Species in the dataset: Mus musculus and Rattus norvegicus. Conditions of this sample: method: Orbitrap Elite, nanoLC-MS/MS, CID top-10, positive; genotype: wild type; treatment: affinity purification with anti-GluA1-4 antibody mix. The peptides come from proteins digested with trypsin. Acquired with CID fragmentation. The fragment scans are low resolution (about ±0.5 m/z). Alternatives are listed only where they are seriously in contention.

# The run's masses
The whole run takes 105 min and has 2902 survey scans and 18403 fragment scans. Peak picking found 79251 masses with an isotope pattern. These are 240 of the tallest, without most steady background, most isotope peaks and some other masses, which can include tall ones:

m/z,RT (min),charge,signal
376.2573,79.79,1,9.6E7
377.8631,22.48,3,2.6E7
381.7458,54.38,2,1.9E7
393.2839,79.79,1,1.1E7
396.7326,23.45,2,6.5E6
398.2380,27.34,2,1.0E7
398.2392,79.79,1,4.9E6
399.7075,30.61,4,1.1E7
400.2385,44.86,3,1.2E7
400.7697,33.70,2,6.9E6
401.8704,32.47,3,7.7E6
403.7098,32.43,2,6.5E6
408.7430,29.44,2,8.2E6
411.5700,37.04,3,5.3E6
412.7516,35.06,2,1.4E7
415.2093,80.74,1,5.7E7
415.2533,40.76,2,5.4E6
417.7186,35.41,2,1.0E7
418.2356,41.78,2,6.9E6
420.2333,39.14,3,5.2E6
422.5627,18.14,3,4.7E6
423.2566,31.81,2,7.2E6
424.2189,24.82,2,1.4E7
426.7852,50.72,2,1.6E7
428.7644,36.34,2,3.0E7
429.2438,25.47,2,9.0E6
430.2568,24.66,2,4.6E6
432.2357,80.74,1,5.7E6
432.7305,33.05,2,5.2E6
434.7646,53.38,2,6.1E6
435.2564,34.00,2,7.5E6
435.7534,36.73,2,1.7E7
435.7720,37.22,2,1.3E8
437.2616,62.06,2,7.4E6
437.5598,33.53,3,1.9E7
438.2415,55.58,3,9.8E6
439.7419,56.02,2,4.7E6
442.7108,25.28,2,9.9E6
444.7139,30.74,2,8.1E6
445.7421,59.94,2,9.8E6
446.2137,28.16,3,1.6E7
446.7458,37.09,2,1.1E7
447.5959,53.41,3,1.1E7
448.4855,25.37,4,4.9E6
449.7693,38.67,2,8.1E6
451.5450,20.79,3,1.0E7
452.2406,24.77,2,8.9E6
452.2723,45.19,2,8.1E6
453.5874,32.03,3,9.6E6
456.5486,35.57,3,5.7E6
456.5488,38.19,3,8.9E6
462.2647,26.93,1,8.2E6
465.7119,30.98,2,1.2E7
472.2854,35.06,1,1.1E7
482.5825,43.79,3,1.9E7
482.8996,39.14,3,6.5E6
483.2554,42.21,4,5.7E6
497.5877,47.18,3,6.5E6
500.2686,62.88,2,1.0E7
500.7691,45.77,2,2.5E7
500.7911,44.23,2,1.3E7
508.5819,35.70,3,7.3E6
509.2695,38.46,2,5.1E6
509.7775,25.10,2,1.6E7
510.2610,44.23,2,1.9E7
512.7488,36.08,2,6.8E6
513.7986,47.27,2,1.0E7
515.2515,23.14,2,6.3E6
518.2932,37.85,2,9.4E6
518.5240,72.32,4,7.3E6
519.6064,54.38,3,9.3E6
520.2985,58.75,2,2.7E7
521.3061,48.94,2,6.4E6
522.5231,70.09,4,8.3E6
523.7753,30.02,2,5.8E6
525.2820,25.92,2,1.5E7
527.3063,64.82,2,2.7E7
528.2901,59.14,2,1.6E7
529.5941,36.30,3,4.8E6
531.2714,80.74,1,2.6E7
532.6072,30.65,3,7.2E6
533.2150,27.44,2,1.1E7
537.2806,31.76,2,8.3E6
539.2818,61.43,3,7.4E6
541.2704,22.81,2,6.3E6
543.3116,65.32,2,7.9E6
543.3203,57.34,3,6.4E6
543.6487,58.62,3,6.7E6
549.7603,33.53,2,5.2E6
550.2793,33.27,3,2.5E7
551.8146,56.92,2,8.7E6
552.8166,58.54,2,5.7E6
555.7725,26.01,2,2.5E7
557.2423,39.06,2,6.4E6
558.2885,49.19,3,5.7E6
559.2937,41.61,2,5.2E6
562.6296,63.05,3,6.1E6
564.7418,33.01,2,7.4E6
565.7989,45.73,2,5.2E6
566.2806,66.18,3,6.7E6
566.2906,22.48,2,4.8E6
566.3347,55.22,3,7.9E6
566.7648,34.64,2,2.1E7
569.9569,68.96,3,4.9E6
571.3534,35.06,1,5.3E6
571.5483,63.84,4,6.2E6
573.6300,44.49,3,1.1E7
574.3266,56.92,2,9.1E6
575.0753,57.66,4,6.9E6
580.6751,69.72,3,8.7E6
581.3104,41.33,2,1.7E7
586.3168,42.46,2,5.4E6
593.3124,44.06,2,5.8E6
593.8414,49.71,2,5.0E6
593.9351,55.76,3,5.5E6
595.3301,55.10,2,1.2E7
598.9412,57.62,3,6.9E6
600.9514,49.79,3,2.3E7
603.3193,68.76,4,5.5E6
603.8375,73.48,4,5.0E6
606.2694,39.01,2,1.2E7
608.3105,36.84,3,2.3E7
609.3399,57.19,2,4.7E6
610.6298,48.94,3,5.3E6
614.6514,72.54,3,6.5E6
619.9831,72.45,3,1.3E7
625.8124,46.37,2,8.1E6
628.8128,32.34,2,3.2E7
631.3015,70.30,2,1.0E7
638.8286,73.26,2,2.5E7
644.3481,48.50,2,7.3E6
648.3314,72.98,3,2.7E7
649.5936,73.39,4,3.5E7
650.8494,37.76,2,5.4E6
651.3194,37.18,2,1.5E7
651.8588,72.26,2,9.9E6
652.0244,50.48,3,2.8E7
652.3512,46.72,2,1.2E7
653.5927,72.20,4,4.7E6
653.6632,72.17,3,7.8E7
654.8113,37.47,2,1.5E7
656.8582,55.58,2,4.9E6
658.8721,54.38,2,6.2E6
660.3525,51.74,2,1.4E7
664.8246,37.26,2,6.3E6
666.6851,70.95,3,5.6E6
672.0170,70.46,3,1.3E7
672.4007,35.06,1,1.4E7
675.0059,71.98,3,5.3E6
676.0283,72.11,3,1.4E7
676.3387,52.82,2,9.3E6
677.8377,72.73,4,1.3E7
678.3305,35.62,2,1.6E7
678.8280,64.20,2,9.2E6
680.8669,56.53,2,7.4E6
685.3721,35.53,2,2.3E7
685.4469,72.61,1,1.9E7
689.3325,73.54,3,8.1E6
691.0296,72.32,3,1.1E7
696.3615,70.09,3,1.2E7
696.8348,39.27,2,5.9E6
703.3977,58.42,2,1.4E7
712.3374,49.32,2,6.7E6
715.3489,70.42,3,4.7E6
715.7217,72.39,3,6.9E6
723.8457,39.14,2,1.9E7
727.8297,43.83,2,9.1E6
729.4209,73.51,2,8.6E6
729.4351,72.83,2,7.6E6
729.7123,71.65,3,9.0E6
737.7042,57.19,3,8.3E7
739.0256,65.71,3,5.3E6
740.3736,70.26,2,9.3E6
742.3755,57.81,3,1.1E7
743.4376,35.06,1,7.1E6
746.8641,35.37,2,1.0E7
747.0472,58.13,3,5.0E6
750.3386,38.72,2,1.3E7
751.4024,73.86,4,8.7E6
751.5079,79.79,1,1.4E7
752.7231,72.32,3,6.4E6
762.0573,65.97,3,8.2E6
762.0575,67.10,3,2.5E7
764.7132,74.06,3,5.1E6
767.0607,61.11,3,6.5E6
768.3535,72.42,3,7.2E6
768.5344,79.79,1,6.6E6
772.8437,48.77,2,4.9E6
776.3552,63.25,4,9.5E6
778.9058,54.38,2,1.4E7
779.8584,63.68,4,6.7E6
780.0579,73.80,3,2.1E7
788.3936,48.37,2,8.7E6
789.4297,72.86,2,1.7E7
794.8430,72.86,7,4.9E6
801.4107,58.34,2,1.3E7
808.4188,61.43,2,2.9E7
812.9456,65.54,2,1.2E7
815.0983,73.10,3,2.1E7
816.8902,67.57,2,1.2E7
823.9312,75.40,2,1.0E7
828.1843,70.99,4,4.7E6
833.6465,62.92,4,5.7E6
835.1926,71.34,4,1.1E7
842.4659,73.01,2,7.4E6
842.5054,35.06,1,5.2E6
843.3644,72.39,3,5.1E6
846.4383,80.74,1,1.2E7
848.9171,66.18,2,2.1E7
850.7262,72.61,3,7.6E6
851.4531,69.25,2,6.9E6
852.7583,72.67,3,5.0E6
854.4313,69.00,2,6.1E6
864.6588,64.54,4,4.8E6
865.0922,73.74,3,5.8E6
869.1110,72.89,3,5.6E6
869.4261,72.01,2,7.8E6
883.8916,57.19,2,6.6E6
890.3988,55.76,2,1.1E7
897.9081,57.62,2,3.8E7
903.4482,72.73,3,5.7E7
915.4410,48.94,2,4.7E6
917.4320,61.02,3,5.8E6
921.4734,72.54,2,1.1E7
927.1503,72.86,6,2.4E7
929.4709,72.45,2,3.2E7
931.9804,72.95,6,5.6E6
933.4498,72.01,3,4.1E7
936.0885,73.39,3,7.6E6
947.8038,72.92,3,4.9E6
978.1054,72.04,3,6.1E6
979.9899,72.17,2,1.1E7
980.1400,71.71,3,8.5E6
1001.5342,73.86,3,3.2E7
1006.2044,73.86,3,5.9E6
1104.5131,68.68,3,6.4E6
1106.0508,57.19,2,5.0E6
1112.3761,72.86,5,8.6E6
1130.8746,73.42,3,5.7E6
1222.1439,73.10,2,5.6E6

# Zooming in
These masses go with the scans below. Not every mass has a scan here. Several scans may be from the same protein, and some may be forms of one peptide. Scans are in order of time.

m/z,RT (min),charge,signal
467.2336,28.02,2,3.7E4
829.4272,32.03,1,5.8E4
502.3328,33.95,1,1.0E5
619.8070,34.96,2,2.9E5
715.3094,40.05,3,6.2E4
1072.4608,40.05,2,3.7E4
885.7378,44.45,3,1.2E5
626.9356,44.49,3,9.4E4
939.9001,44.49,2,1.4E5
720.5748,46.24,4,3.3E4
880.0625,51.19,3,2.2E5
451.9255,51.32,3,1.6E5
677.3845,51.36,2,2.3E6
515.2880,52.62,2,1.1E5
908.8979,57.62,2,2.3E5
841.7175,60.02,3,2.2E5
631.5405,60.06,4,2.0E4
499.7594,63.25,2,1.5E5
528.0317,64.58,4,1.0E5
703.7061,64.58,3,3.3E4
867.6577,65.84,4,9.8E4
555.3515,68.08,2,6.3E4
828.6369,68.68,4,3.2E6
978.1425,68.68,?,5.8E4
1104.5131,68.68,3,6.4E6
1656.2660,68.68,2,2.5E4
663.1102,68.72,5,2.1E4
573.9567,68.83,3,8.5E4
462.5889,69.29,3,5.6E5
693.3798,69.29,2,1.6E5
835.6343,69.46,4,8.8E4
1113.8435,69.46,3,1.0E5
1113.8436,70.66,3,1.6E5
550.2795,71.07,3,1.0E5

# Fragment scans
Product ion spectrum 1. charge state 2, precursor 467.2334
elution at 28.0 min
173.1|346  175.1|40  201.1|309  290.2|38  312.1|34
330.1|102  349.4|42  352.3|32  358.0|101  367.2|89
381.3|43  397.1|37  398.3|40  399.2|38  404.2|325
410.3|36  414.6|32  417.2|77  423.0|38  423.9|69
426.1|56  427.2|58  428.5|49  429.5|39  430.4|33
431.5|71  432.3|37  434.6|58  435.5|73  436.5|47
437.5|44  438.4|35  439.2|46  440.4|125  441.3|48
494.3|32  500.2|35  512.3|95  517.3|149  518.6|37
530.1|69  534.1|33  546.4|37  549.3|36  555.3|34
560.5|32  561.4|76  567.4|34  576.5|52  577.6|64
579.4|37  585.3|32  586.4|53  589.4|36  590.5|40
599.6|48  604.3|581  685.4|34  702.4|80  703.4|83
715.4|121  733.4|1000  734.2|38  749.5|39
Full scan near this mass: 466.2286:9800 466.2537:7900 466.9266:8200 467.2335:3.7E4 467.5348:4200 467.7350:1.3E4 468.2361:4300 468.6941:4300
Explained peaks: 175.1 -> y1 | 290.2 -> y2 | 404.2 -> y3 | 517.3 -> y4 | 604.3 -> y5 | 733.4 -> y6 | 367.2 -> y6++ | 201.1 -> b2 | 330.1 -> b3 | 417.2 -> b4 | 715.4 -> y6-H2O | 312.1 -> b3-H2O | 512.3 -> b5-H2O | 173.1 -> a2 | 734.2 -> y6 iso1
Rank 1: SLESINS[Formyl]R
Match probability: 90%

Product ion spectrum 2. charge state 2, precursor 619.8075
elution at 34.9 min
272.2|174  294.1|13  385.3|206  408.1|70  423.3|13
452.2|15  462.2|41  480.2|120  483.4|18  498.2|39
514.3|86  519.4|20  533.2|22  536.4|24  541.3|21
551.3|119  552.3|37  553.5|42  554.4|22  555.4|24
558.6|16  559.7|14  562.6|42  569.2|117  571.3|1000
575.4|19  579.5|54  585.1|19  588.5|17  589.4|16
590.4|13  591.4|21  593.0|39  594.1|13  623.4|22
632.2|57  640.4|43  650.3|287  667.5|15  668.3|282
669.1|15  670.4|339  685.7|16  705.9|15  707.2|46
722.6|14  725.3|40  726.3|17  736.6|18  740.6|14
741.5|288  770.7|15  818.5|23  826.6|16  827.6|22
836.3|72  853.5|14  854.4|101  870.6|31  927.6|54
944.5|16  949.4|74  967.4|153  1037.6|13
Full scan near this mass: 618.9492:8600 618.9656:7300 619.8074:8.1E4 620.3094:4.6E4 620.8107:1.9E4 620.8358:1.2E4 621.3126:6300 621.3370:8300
Explained peaks: 272.2 -> y2 | 571.3 -> y5 | 514.3 -> y9++ | 668.3 -> b6 | 870.6 -> b8 | 967.4 -> b9 | 650.3 -> b6-H2O | 949.4 -> b9-H2O | 640.4 -> a6 | 669.1 -> b6 iso1
Rank 1: NPEKAQDSPPR
Match probability: 90%

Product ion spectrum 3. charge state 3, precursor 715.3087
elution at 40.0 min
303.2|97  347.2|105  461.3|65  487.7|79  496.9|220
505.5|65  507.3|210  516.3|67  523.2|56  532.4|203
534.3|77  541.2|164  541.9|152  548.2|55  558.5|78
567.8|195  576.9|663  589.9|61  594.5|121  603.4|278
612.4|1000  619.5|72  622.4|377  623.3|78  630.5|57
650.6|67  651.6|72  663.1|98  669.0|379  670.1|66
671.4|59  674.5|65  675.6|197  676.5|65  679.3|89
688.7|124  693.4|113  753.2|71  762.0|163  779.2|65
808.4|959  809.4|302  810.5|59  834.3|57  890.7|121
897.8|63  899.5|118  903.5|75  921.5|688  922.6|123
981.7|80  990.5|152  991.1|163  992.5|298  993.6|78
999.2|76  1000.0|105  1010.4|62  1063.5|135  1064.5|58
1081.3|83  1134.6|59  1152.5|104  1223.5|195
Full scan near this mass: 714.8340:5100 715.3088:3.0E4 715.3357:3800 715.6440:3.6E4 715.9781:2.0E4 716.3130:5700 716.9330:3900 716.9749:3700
Explained peaks: 507.3 -> y4 | 622.4 -> y5 | 693.4 -> y6 | 808.4 -> y7 | 921.5 -> y8 | 992.5 -> y9 | 1063.5 -> y10 | 1134.6 -> y11 | 675.6 -> y14++ | 303.2 -> b3 | 534.3 -> b6 | 1010.4 -> b12 | 541.2 -> b13++ | 1152.5 -> b14 | 576.9 -> b14++ | 1223.5 -> b15 | 612.4 -> b15++ | 669.0 -> b16++ | 762.0 -> b18++ | 899.5 -> b20++ | 903.5 -> y8-H2O | 594.5 -> y12-H2O++ | 516.3 -> b6-H2O | 834.3 -> b10-H2O | 990.5 -> b22-H2O++ | 347.2 -> y3 or y6++ | 496.9 -> y9++ or b12-H2O++ | 532.4 -> y10++ or b13-H2O++ | 567.8 -> y11++ or b14-H2O++ | 603.4 -> y12++ or b15-H2O++ | 623.3 -> y5 iso1 | 809.4 -> y7 iso1 | 922.6 -> y8 iso1 | 993.6 -> y9 iso1 | 1064.5 -> y10 iso1
Rank 1: C[Carbamidomethyl]AASGSSSSGSAAAALDADC[Carbamidomethyl]SLK
Match probability: 99%

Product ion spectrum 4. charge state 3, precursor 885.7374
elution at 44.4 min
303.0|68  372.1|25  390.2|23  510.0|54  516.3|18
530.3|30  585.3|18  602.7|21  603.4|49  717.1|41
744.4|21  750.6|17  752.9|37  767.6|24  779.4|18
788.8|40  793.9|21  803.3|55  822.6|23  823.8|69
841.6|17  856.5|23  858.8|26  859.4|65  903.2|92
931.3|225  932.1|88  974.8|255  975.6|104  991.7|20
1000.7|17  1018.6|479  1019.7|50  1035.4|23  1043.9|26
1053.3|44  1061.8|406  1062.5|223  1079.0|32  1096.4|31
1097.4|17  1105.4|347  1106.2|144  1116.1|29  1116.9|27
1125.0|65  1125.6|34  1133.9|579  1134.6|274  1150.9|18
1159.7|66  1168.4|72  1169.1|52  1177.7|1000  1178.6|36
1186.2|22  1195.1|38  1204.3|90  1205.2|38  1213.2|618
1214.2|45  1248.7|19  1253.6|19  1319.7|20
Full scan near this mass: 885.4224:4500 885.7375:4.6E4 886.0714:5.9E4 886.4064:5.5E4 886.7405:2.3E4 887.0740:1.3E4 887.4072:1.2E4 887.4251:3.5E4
Compared with scan 3, this peptide measures about 511.29 Da heavier. Recurring here: scan 3's b3. Moved by the same mass, divided by the ion's charge: that scan's y4 to 1018.6 (y8 here), y14++ to 931.3 (y18++ here).
Explained peaks: 530.3 -> y4 | 1018.6 -> y8 | 510.0 -> y8++ | 931.3 -> y18++ | 974.8 -> y19++ | 1061.8 -> y21++ | 1105.4 -> y22++ | 1133.9 -> y23++ | 303.0 -> b3 | 390.2 -> b4 | 372.1 -> b4-H2O | 1134.6 -> b14-H2O | 1019.7 -> y8 iso1
Rank 1: C[Carbamidomethyl]AASGSSSSGSAAAALDADC[Carbamidomethyl]SLKQNLR
Match probability: 99%

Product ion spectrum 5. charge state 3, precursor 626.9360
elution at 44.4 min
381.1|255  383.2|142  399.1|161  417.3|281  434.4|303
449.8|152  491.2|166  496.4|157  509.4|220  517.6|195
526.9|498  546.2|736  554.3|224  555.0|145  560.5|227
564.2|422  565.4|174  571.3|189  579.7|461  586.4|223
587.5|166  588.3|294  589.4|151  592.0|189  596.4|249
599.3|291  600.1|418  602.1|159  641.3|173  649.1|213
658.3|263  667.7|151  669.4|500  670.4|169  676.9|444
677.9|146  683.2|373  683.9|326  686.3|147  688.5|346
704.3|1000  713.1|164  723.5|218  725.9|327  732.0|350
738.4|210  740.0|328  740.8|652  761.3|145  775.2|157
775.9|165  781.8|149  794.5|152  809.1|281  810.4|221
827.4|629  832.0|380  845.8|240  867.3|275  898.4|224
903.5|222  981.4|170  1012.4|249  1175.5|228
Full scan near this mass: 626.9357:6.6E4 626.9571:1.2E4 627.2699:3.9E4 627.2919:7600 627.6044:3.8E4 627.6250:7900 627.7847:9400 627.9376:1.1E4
Explained peaks: 417.3 -> y3 | 546.2 -> y4 | 704.3 -> y6 | 867.3 -> y7 | 434.4 -> y7++ | 981.4 -> y8 | 491.2 -> y8++ | 526.9 -> y9++ | 676.9 -> y11++ | 740.8 -> y12++ | 399.1 -> b4 | 641.3 -> b6 | 827.4 -> b7 | 898.4 -> b8 | 449.8 -> b8++ | 1012.4 -> b9 | 1175.5 -> b10 | 588.3 -> b10++ | 732.0 -> b13++ | 599.3 -> y5-H2O | 686.3 -> y6-H2O | 658.3 -> b12-H2O++
Rank 1: [Gln->pyro-Glu]-QASEQNWANYSAEQNR
Match probability: 99%

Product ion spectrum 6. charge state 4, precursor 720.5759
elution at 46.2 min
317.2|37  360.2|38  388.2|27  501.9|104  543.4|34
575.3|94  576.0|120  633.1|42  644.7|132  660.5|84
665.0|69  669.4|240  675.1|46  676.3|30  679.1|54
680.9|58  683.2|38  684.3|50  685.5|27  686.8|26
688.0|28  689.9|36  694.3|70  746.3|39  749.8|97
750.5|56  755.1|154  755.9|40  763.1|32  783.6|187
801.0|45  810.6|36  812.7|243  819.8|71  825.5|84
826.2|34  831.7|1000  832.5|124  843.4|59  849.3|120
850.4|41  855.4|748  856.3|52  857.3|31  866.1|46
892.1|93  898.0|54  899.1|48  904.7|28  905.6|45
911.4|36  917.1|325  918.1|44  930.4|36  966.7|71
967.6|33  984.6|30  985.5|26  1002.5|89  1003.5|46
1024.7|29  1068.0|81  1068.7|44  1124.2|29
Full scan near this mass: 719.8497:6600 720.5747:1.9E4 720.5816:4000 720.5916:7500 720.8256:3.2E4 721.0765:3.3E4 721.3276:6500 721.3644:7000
Explained peaks: 1002.5 -> y9 | 501.9 -> y9++ | 575.3 -> y10++ | 755.1 -> y13++ | 966.7 -> y17++ | 644.7 -> y17+++ | 1124.2 -> y20++ | 749.8 -> y20+++ | 783.6 -> y21+++ | 812.7 -> y22+++ | 831.7 -> y23+++ | 855.4 -> y24+++ | 917.1 -> y26+++ | 317.2 -> b3 | 388.2 -> b4 | 746.3 -> b8 | 866.1 -> b17++ | 849.3 -> y24-H2O+++ | 1003.5 -> y9 iso1
Rank 1: MGQAGSTISN[Deamidated]SHAQPFDFPDDSQNAKK
Match probability: 40%
Alternative assignments: MGQAGSTISNSHAQ[Deamidated]PFDFPDDSQNAKK, probability 40%; MGQAGSTISNSHAQPFDFPDDSQN[Deamidated]AKK, probability 5%
The doubt is over which residue is modified.

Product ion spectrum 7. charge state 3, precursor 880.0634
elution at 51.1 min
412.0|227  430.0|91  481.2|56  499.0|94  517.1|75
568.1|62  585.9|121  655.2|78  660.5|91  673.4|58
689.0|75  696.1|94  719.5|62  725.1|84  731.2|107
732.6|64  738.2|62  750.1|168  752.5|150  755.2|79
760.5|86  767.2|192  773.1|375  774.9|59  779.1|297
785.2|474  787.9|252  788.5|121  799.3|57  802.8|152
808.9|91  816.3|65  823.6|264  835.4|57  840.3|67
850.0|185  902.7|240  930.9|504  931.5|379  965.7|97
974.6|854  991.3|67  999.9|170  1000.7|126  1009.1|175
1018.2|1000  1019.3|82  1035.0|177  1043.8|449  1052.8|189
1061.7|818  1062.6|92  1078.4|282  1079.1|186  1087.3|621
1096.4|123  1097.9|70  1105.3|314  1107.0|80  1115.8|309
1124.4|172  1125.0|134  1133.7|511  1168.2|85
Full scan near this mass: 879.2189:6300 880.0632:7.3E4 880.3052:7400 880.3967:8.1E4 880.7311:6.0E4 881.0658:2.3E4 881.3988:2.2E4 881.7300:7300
Explained peaks: 752.5 -> y13++ | 787.9 -> y14++ | 823.6 -> y15++ | 902.7 -> y17++ | 930.9 -> y18++ | 974.6 -> y19++ | 1018.2 -> y20++ | 1061.7 -> y21++ | 1105.3 -> y22++ | 785.2 -> y24+++ | 808.9 -> y25+++ | 517.1 -> b6 | 835.4 -> b10 | 430.0 -> b5 or y7++ | 660.5 -> b16++ or y11++ | 1133.7 -> y9 or y23++
Rank 1: C[Pyro-carbamidomethyl]AASGSSSSGSAAAALDADC[Carbamidomethyl]SLKQNLR
Match probability: 35%

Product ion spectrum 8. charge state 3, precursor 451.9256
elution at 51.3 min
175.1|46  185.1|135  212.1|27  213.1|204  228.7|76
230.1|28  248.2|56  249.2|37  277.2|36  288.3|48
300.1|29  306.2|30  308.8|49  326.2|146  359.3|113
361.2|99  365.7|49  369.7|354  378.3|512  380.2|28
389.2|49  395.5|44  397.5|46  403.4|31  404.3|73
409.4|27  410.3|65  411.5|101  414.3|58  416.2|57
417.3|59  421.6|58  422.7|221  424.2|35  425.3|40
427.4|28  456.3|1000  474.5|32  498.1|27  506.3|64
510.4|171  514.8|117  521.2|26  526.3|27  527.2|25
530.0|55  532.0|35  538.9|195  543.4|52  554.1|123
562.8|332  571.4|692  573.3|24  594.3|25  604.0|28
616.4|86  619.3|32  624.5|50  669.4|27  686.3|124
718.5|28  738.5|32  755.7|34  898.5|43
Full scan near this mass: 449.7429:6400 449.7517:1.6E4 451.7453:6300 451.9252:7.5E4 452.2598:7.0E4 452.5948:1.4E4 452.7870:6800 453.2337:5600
Explained peaks: 175.1 -> y1 | 288.3 -> y2 | 359.3 -> y3 | 456.3 -> y4 | 616.4 -> y5 | 422.7 -> y7++ | 514.8 -> y9++ | 571.4 -> y10++ | 213.1 -> b2 | 326.2 -> b3 | 510.4 -> b5 | 624.5 -> b6 | 738.5 -> b7 | 369.7 -> b7++ | 185.1 -> a2 | 411.5 -> a4 | 361.2 -> b7-H2O++ or b7-NH3++
Rank 1: LVILANNC[Carbamidomethyl]PALR
Match probability: 99%

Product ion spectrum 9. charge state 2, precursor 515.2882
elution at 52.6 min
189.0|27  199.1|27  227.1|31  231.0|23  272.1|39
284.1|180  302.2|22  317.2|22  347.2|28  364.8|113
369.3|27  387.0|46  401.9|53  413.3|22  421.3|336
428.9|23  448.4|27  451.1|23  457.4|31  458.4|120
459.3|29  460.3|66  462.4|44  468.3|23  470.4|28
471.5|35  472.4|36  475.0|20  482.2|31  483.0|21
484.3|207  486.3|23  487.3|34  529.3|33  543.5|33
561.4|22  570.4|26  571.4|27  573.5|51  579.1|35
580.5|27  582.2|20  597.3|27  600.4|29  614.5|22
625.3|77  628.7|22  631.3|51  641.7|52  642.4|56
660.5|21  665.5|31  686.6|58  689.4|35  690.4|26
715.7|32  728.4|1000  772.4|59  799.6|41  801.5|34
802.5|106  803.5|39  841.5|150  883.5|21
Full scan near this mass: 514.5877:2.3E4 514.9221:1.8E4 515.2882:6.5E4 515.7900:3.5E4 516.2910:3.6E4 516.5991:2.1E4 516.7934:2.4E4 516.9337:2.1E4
Explained peaks: 317.2 -> y3 | 631.3 -> y5 | 728.4 -> y6 | 364.8 -> y6++ | 841.5 -> y7 | 421.3 -> y7++ | 189.0 -> b2 | 302.2 -> b3 | 883.5 -> b8 | 284.1 -> b3-H2O
Rank 1: TSLPWQGLK
Match probability: 75%

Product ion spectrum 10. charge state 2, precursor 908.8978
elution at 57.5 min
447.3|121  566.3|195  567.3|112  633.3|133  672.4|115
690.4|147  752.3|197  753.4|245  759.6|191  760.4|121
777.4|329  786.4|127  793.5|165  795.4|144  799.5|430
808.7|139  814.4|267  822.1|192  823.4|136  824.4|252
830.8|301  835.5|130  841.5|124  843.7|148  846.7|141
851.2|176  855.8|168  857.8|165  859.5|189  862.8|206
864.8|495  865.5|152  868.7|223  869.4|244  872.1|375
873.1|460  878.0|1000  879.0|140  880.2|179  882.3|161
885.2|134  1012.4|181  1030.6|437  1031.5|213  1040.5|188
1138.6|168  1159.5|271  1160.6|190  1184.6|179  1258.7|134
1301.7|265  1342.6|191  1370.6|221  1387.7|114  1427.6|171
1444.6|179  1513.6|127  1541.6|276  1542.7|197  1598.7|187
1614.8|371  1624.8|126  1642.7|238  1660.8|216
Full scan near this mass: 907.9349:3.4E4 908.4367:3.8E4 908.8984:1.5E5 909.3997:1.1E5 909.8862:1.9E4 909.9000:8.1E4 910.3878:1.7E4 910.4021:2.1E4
Explained peaks: nothing assigned
Rank 1: unidentified

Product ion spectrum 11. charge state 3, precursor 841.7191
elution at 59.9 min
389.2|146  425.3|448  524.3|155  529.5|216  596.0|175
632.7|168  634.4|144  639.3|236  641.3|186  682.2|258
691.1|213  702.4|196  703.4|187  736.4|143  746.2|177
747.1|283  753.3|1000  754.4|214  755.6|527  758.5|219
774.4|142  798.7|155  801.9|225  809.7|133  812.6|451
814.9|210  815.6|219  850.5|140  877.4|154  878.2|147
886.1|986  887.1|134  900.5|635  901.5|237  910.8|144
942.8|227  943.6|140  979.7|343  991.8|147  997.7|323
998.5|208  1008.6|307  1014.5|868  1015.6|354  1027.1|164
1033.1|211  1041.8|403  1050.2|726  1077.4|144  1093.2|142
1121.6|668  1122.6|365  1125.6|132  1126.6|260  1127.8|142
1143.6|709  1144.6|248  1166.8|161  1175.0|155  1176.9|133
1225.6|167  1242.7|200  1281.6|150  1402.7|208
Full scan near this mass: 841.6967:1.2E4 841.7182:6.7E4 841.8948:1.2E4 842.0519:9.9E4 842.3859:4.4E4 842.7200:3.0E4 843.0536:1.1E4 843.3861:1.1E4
Explained peaks: 425.3 -> y3 | 524.3 -> y4 | 639.3 -> y5 | 753.3 -> y6 | 900.5 -> y7 | 1014.5 -> y8 | 1143.6 -> y9 | 1242.7 -> y10 | 1402.7 -> y11 | 758.5 -> y12++ | 850.5 -> b8 | 1008.6 -> b10 | 1121.6 -> b11 | 1281.6 -> b12 | 641.3 -> b12++ | 691.1 -> b13++ | 755.6 -> b14++ | 812.6 -> b15++ | 886.1 -> b16++ | 942.8 -> b17++ | 1050.2 -> b19++ | 1175.0 -> b21++ | 736.4 -> y6-NH3 | 1126.6 -> y9-NH3 | 1225.6 -> y10-NH3 | 754.4 -> y6 iso1 | 901.5 -> y7 iso1 | 1015.6 -> y8 iso1 | 1122.6 -> b11 iso1 | 1144.6 -> y9 iso1
Rank 1: AGQNGWHVSAIC[Carbamidomethyl]VENFNDVSYR
Match probability: 99%

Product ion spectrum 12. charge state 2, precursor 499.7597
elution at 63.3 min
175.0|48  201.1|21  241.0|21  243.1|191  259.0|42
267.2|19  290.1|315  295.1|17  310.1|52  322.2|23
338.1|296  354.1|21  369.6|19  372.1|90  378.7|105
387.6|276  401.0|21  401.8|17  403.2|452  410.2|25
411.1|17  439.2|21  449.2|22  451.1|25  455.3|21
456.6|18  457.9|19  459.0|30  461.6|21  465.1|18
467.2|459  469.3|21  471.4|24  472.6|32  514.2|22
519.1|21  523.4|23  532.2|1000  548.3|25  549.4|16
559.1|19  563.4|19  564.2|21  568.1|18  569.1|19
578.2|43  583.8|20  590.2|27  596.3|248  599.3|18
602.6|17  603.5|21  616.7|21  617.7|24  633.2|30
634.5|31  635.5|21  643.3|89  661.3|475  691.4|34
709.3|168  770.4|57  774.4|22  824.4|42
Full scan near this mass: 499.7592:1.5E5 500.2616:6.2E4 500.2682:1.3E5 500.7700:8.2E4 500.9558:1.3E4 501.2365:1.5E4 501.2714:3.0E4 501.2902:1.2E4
Explained peaks: 175.0 -> y1 | 290.1 -> y2 | 403.2 -> y3 | 532.2 -> y4 | 661.3 -> y5 | 774.4 -> y6 | 387.6 -> y6++ | 338.1 -> b3 | 467.2 -> b4 | 596.3 -> b5 | 709.3 -> b6 | 824.4 -> b7 | 514.2 -> y4-H2O | 643.3 -> y5-H2O | 378.7 -> y6-H2O++ | 449.2 -> b4-H2O | 578.2 -> b5-H2O | 691.4 -> b6-H2O | 310.1 -> a3 | 439.2 -> a4
Rank 1: [Gln->pyro-Glu]-QLLEELDR
Match probability: 99%

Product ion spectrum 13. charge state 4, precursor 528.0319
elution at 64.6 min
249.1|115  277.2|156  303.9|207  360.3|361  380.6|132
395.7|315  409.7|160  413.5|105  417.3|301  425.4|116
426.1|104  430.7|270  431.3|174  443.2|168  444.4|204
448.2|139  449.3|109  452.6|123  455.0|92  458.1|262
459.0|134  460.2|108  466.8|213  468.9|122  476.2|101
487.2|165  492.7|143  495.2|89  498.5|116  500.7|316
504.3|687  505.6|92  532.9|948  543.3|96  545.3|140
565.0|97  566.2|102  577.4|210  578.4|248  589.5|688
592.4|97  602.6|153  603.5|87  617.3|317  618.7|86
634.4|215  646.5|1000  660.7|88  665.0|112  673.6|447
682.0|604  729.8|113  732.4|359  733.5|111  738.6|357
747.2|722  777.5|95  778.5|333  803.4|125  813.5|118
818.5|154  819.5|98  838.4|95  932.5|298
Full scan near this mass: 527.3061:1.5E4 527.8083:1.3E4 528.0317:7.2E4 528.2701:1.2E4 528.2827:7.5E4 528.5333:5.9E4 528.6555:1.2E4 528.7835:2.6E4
Explained peaks: 417.3 -> y3 | 504.3 -> y4 | 617.3 -> y5 | 732.4 -> y6 | 532.9 -> y9++ | 589.5 -> y10++ | 646.5 -> y11++ | 682.0 -> y12++ | 738.6 -> y13++ | 634.4 -> b5 | 818.5 -> b7 | 409.7 -> b7++ | 932.5 -> b8 | 466.8 -> b8++ | 747.2 -> b13++ | 803.4 -> b14++ | 733.5 -> y6 iso1 | 819.5 -> b7 iso1
Rank 1: GYHYIIANLGFKDISLER
Match probability: 99%

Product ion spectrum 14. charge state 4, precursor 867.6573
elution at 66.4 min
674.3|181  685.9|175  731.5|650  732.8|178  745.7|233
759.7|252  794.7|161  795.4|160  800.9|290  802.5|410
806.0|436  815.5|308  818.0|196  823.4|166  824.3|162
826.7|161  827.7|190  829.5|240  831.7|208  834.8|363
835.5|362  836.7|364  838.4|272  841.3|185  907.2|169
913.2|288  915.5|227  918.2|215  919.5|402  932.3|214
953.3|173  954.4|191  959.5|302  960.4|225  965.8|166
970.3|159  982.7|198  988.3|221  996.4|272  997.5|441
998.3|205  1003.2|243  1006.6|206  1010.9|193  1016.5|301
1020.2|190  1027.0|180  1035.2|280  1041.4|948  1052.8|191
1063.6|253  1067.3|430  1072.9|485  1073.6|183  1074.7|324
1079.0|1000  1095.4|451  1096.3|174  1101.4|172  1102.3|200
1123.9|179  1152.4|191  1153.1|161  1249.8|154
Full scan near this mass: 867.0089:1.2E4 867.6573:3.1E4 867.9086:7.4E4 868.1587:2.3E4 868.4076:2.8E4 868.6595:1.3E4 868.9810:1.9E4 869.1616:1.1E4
Explained peaks: 731.5 -> y7 | 919.5 -> y9 | 1006.6 -> y10 | 1063.6 -> y11 | 836.7 -> y18++ | 1067.3 -> b18++ | 1095.4 -> b19++ | 802.5 -> b22+++ | 1079.0 -> b31+++
Rank 1: KEAES[Formyl]C[Carbamidomethyl]DC[Carbamidomethyl]LQGFQLTHSLGGGTGSGMGTLLISK
Match probability: 30%
Alternative assignments: [Formyl]-KEAESC[Carbamidomethyl]DC[Carbamidomethyl]LQGFQLTHSLGGGTGSGMGTLLISK, probability 15%; KEAESC[Carbamidomethyl]DC[Carbamidomethyl]LQGFQLTHS[Formyl]LGGGTGSGMGTLLISK, probability 5%; K[Formyl]EAESC[Carbamidomethyl]DC[Carbamidomethyl]LQGFQLTHSLGGGTGSGMGTLLISK, probability 5%
The doubt is over which residue is modified.

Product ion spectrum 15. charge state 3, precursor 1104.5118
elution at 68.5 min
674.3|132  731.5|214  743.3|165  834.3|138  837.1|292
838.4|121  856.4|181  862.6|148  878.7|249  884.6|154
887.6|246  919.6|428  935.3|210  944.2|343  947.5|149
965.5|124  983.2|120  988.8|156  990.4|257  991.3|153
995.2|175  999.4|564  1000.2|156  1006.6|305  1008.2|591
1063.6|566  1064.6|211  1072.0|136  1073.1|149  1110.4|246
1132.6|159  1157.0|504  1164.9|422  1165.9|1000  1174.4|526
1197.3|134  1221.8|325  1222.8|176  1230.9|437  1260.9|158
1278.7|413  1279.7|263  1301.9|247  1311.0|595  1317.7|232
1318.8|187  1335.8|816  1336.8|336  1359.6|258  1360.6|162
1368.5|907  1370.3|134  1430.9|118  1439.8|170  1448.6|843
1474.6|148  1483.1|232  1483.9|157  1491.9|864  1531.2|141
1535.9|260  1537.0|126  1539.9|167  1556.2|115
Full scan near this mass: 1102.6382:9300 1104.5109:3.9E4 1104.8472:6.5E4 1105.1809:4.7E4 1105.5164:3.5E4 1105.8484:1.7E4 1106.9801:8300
Explained peaks: 731.5 -> y7 | 862.6 -> y8 | 919.6 -> y9 | 1006.6 -> y10 | 1063.6 -> y11 | 1221.8 -> y13 | 1278.7 -> y14 | 1335.8 -> y15 | 1535.9 -> y17 | 837.1 -> y18++ | 887.6 -> y19++ | 944.2 -> y20++ | 1008.2 -> y21++ | 1110.4 -> y23++ | 1174.4 -> y24++ | 1230.9 -> y25++ | 1311.0 -> y26++ | 1368.5 -> y27++ | 1448.6 -> y28++ | 1491.9 -> y29++ | 1556.2 -> y30++ | 1197.3 -> b23++ | 1370.3 -> b27++ | 1539.9 -> b30++ | 1317.7 -> y15-H2O | 878.7 -> y19-H2O++ | 674.3 -> b6-H2O | 834.3 -> b7-H2O | 947.5 -> b8-H2O | 1064.6 -> y11 iso1 | 1222.8 -> y13 iso1 | 1279.7 -> y14 iso1 | 1318.8 -> y15-H2O iso1 | 1336.8 -> y15 iso1 | 1537.0 -> y17 iso1
Rank 1: EAESC[Carbamidomethyl]DC[Carbamidomethyl]LQGFQLTHSLGGGTGSGMGTLLISK
Match probability: 99%

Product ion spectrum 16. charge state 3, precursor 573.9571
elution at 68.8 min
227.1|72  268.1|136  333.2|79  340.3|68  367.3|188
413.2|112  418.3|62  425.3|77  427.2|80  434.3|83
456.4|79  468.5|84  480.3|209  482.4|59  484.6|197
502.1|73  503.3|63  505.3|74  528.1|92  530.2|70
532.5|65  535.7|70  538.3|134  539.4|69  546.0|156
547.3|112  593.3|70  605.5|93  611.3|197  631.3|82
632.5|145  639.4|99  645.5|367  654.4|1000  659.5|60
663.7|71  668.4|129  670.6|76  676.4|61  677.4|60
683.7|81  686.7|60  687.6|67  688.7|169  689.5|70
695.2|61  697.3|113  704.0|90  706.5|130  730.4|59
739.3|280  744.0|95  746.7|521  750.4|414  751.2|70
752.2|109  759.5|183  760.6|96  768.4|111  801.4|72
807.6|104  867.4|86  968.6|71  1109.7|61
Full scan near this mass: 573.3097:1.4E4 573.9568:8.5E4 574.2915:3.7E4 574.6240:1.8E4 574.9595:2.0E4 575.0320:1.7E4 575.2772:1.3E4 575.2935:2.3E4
Explained peaks: 333.2 -> y3 | 480.3 -> y4 | 611.3 -> y5 | 739.3 -> y6 | 867.4 -> y7 | 434.3 -> y7++ | 968.6 -> y8 | 484.6 -> y8++ | 654.4 -> y11++ | 704.0 -> y12++ | 768.4 -> y13++ | 413.2 -> b4 | 639.4 -> b6 | 427.2 -> b8++ | 1109.7 -> b10 | 752.2 -> b13++ | 593.3 -> y5-H2O | 425.3 -> y7-H2O++ | 645.5 -> y11-H2O++ | 759.5 -> y13-H2O++ | 418.3 -> b8-H2O++
Rank 1: ALT[Formyl]VPELTQQMFDAK
Match probability: 55%
Alternative assignments: [Formyl]-ALTVPELTQQMFDAK, probability 25%
The doubt is over which residue is modified.

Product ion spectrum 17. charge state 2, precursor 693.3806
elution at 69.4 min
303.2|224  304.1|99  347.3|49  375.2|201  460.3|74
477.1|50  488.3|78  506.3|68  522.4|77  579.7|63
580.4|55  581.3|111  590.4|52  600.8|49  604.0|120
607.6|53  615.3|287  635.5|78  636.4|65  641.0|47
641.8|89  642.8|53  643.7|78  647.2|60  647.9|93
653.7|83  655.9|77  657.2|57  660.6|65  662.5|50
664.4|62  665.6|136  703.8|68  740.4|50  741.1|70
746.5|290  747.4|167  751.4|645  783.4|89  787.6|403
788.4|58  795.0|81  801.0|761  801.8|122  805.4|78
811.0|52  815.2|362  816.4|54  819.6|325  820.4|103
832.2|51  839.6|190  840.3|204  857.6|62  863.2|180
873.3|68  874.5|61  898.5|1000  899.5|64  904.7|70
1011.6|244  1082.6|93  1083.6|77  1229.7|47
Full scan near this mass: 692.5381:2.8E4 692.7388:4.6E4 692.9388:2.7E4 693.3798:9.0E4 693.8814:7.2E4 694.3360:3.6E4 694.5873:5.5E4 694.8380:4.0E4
Explained peaks: 303.2 -> y2 | 581.3 -> y4 | 751.4 -> y6 | 898.5 -> y7 | 1011.6 -> y8 | 506.3 -> y8++ | 1082.6 -> y9 | 1229.7 -> y10 | 615.3 -> y10++ | 375.2 -> b4 | 488.3 -> b5 | 805.4 -> b8 | 1083.6 -> b10 | 347.3 -> a4 | 460.3 -> a5 | 664.4 -> a7 | 899.5 -> y7 iso1
Rank 1: GVFAIFGLYDKR
Match probability: 99%

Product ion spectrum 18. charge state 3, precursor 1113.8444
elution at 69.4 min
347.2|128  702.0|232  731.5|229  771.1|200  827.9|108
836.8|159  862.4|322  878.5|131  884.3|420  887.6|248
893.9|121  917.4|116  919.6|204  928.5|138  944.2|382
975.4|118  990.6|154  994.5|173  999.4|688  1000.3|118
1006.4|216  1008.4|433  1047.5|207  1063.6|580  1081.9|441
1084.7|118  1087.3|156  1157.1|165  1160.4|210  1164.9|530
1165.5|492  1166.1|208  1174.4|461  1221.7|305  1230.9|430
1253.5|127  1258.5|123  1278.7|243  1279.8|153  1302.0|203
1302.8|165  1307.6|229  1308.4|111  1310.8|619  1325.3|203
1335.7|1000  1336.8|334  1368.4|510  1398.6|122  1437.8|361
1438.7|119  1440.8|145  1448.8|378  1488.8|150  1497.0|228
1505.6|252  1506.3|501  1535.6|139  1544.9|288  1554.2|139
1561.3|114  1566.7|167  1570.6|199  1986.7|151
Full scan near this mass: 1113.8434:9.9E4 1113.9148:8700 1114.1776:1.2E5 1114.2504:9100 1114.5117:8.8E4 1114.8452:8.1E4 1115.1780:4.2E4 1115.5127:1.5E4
Against scan 15, the neutral mass is about 28.00 Da heavier. Recurring here: scan 15's y18++, y19++, y20++, y21++, y24++, y25++, y26++ and y27++. Moved by the same mass, divided by the ion's charge: scan 15's b30++ to 1554.2, y29++ to 1505.6, y30++ to 1570.6.
Explained peaks: 347.2 -> y3 | 731.5 -> y7 | 862.4 -> y8 | 919.6 -> y9 | 1063.6 -> y11 | 1221.7 -> y13 | 1278.7 -> y14 | 1335.7 -> y15 | 1448.8 -> y16 | 836.8 -> y18++ | 887.6 -> y19++ | 944.2 -> y20++ | 1008.4 -> y21++ | 1081.9 -> y22++ | 1174.4 -> y24++ | 1230.9 -> y25++ | 1310.8 -> y26++ | 1368.4 -> y27++ | 1505.6 -> y29++ | 1570.6 -> y30++ | 1047.5 -> y30+++ | 1566.7 -> b13 | 1440.8 -> b28++ | 1554.2 -> b30++ | 878.5 -> y19-H2O++ | 1561.3 -> y30-H2O++ | 975.4 -> b8-H2O | 1160.4 -> b10-H2O | 1307.6 -> b11-H2O | 1544.9 -> b30-H2O++ | 1497.0 -> b29++ or y29-H2O++ | 1279.8 -> y14 iso1 | 1308.4 -> b11-H2O iso1 | 1336.8 -> y15 iso1
Rank 1: EAES[Formyl]C[Carbamidomethyl]DC[Carbamidomethyl]LQGFQLTHSLGGGTGSGMGTLLISK
Match probability: 85%

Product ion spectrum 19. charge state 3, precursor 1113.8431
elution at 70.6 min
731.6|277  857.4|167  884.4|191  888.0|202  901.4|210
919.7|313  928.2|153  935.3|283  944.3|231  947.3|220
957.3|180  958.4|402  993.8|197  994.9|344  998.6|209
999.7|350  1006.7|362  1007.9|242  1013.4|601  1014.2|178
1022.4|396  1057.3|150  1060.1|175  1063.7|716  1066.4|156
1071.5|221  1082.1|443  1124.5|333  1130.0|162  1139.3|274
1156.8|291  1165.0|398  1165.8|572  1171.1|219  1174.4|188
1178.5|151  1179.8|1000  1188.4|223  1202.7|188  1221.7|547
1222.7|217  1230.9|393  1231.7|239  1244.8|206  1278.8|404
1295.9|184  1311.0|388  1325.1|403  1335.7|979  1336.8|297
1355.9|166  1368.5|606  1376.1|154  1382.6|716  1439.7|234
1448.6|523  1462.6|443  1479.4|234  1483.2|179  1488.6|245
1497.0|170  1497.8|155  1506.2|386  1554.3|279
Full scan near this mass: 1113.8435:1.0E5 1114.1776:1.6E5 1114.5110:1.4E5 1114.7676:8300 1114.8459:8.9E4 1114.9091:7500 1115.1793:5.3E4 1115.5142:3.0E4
Explained peaks: nothing assigned
Rank 1: none found

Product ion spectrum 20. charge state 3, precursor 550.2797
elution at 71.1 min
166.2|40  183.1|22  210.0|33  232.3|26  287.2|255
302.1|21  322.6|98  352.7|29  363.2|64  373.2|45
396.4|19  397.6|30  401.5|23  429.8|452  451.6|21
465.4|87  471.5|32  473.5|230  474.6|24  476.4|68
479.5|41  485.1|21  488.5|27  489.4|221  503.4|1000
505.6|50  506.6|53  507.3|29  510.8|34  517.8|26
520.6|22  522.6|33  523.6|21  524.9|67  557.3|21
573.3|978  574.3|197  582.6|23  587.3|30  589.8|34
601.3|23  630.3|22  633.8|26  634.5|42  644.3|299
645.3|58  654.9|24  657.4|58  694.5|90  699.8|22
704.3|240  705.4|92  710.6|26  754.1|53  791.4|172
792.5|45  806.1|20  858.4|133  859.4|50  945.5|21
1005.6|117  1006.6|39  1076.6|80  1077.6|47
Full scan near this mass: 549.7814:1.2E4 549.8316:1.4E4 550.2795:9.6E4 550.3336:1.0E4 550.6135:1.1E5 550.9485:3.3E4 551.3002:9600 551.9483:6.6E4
Explained peaks: 791.4 -> y6 | 373.2 -> b7++ | 858.4 -> b8 | 429.8 -> b8++ | 573.3 -> y10-H2O++ | 322.6 -> b6++ or y5++ | 503.4 -> y8++ or b9++ | 644.3 -> y5 or b6 | 1005.6 -> y8 or b9 | 792.5 -> y6 iso1 | 859.4 -> b8 iso1
Rank 1: MC[Carbamidomethyl]PPGTTLM[Oxidation]LISRR
Match probability: 60%

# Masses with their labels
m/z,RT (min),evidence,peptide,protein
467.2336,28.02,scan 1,SLESINS[Formyl]R,Rpl30
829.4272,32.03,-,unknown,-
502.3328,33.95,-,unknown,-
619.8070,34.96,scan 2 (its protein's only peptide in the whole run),NPEKAQDSPPR,Pi16 (rests on one peptide)
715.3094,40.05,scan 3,C[Carbamidomethyl]AASGSSSSGSAAAALDADC[Carbamidomethyl]SLK,Abhd12
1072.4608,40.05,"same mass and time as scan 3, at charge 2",C[Carbamidomethyl]AASGSSSSGSAAAALDADC[Carbamidomethyl]SLK,Abhd12
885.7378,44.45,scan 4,C[Carbamidomethyl]AASGSSSSGSAAAALDADC[Carbamidomethyl]SLKQNLR,Abhd12
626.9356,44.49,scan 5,[Gln->pyro-Glu]-QASEQNWANYSAEQNR,Gja1
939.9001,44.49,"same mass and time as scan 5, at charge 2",[Gln->pyro-Glu]-QASEQNWANYSAEQNR,Gja1
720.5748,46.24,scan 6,MGQAGSTISN[Deamidated]SHAQPFDFPDDSQNAKK (site uncertain),Gja1
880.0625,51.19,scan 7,C[Pyro-carbamidomethyl]AASGSSSSGSAAAALDADC[Carbamidomethyl]SLKQNLR (only a guess),"Abhd12, if the peptide is right"
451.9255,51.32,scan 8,LVILANNC[Carbamidomethyl]PALR,Rpl30
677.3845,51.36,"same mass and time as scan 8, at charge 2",LVILANNC[Carbamidomethyl]PALR,Rpl30
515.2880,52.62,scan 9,TSLPWQGLK (uncertain),"Csnk1a1, if the peptide is right"
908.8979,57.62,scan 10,unknown,-
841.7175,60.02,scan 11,AGQNGWHVSAIC[Carbamidomethyl]VENFNDVSYR,Gria4
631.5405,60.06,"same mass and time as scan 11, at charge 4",AGQNGWHVSAIC[Carbamidomethyl]VENFNDVSYR,Gria4
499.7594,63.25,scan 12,[Gln->pyro-Glu]-QLLEELDR,Gria4
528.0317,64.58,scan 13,GYHYIIANLGFKDISLER,Gria4
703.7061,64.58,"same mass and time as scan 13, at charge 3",GYHYIIANLGFKDISLER,Gria4
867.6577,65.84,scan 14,KEAES[Formyl]C[Carbamidomethyl]DC[Carbamidomethyl]LQGFQLTHSLGGGTGSGMGTLLISK (only a guess),"Tubb4b (or a close relative), if the peptide is right"
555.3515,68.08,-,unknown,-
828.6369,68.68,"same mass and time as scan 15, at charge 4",EAESC[Carbamidomethyl]DC[Carbamidomethyl]LQGFQLTHSLGGGTGSGMGTLLISK,Tubb4b (or a close relative)
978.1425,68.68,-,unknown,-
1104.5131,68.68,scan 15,EAESC[Carbamidomethyl]DC[Carbamidomethyl]LQGFQLTHSLGGGTGSGMGTLLISK,Tubb4b (or a close relative)
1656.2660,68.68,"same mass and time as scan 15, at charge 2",EAESC[Carbamidomethyl]DC[Carbamidomethyl]LQGFQLTHSLGGGTGSGMGTLLISK,Tubb4b (or a close relative)
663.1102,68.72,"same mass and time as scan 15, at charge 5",EAESC[Carbamidomethyl]DC[Carbamidomethyl]LQGFQLTHSLGGGTGSGMGTLLISK,Tubb4b (or a close relative)
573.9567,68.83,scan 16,ALT[Formyl]VPELTQQMFDAK (uncertain),"Tubb4b (or a close relative), if the peptide is right"
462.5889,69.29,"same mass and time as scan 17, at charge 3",GVFAIFGLYDKR,Gria4
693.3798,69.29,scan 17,GVFAIFGLYDKR,Gria4
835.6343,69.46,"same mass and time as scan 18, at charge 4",EAES[Formyl]C[Carbamidomethyl]DC[Carbamidomethyl]LQGFQLTHSLGGGTGSGMGTLLISK,Tubb4b (or a close relative)
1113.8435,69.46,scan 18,EAES[Formyl]C[Carbamidomethyl]DC[Carbamidomethyl]LQGFQLTHSLGGGTGSGMGTLLISK,Tubb4b (or a close relative)
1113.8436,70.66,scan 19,unknown,-
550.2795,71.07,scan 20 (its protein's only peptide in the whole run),MC[Carbamidomethyl]PPGTTLM[Oxidation]LISRR (uncertain),"Prol1, if the peptide is right (rests on one peptide)"

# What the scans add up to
- Scans 1 and 8: 2 peptides of Large ribosomal subunit protein eL30 (Rpl30, P62889). These scans cover residues 10-17 and 45-56 of its 115 residues.
- Scans 3 and 4: 2 peptides of Lysophosphatidylserine lipase ABHD12 (Abhd12, Q99LR1). These scans cover residues 15-41 of its 398 residues. Scan 7 may belong here too.
- Scans 5 and 6: 2 peptides of Gap junction alpha-1 protein (Gja1, P23242). These scans cover residues 304-346 of its 382 residues.
- Scans 11, 12, 13 and 17: 4 peptides of Glutamate receptor 4 (Gria4, Q9Z2W8). These scans cover residues 90-101, 174-203 and 234-251 of its 902 residues.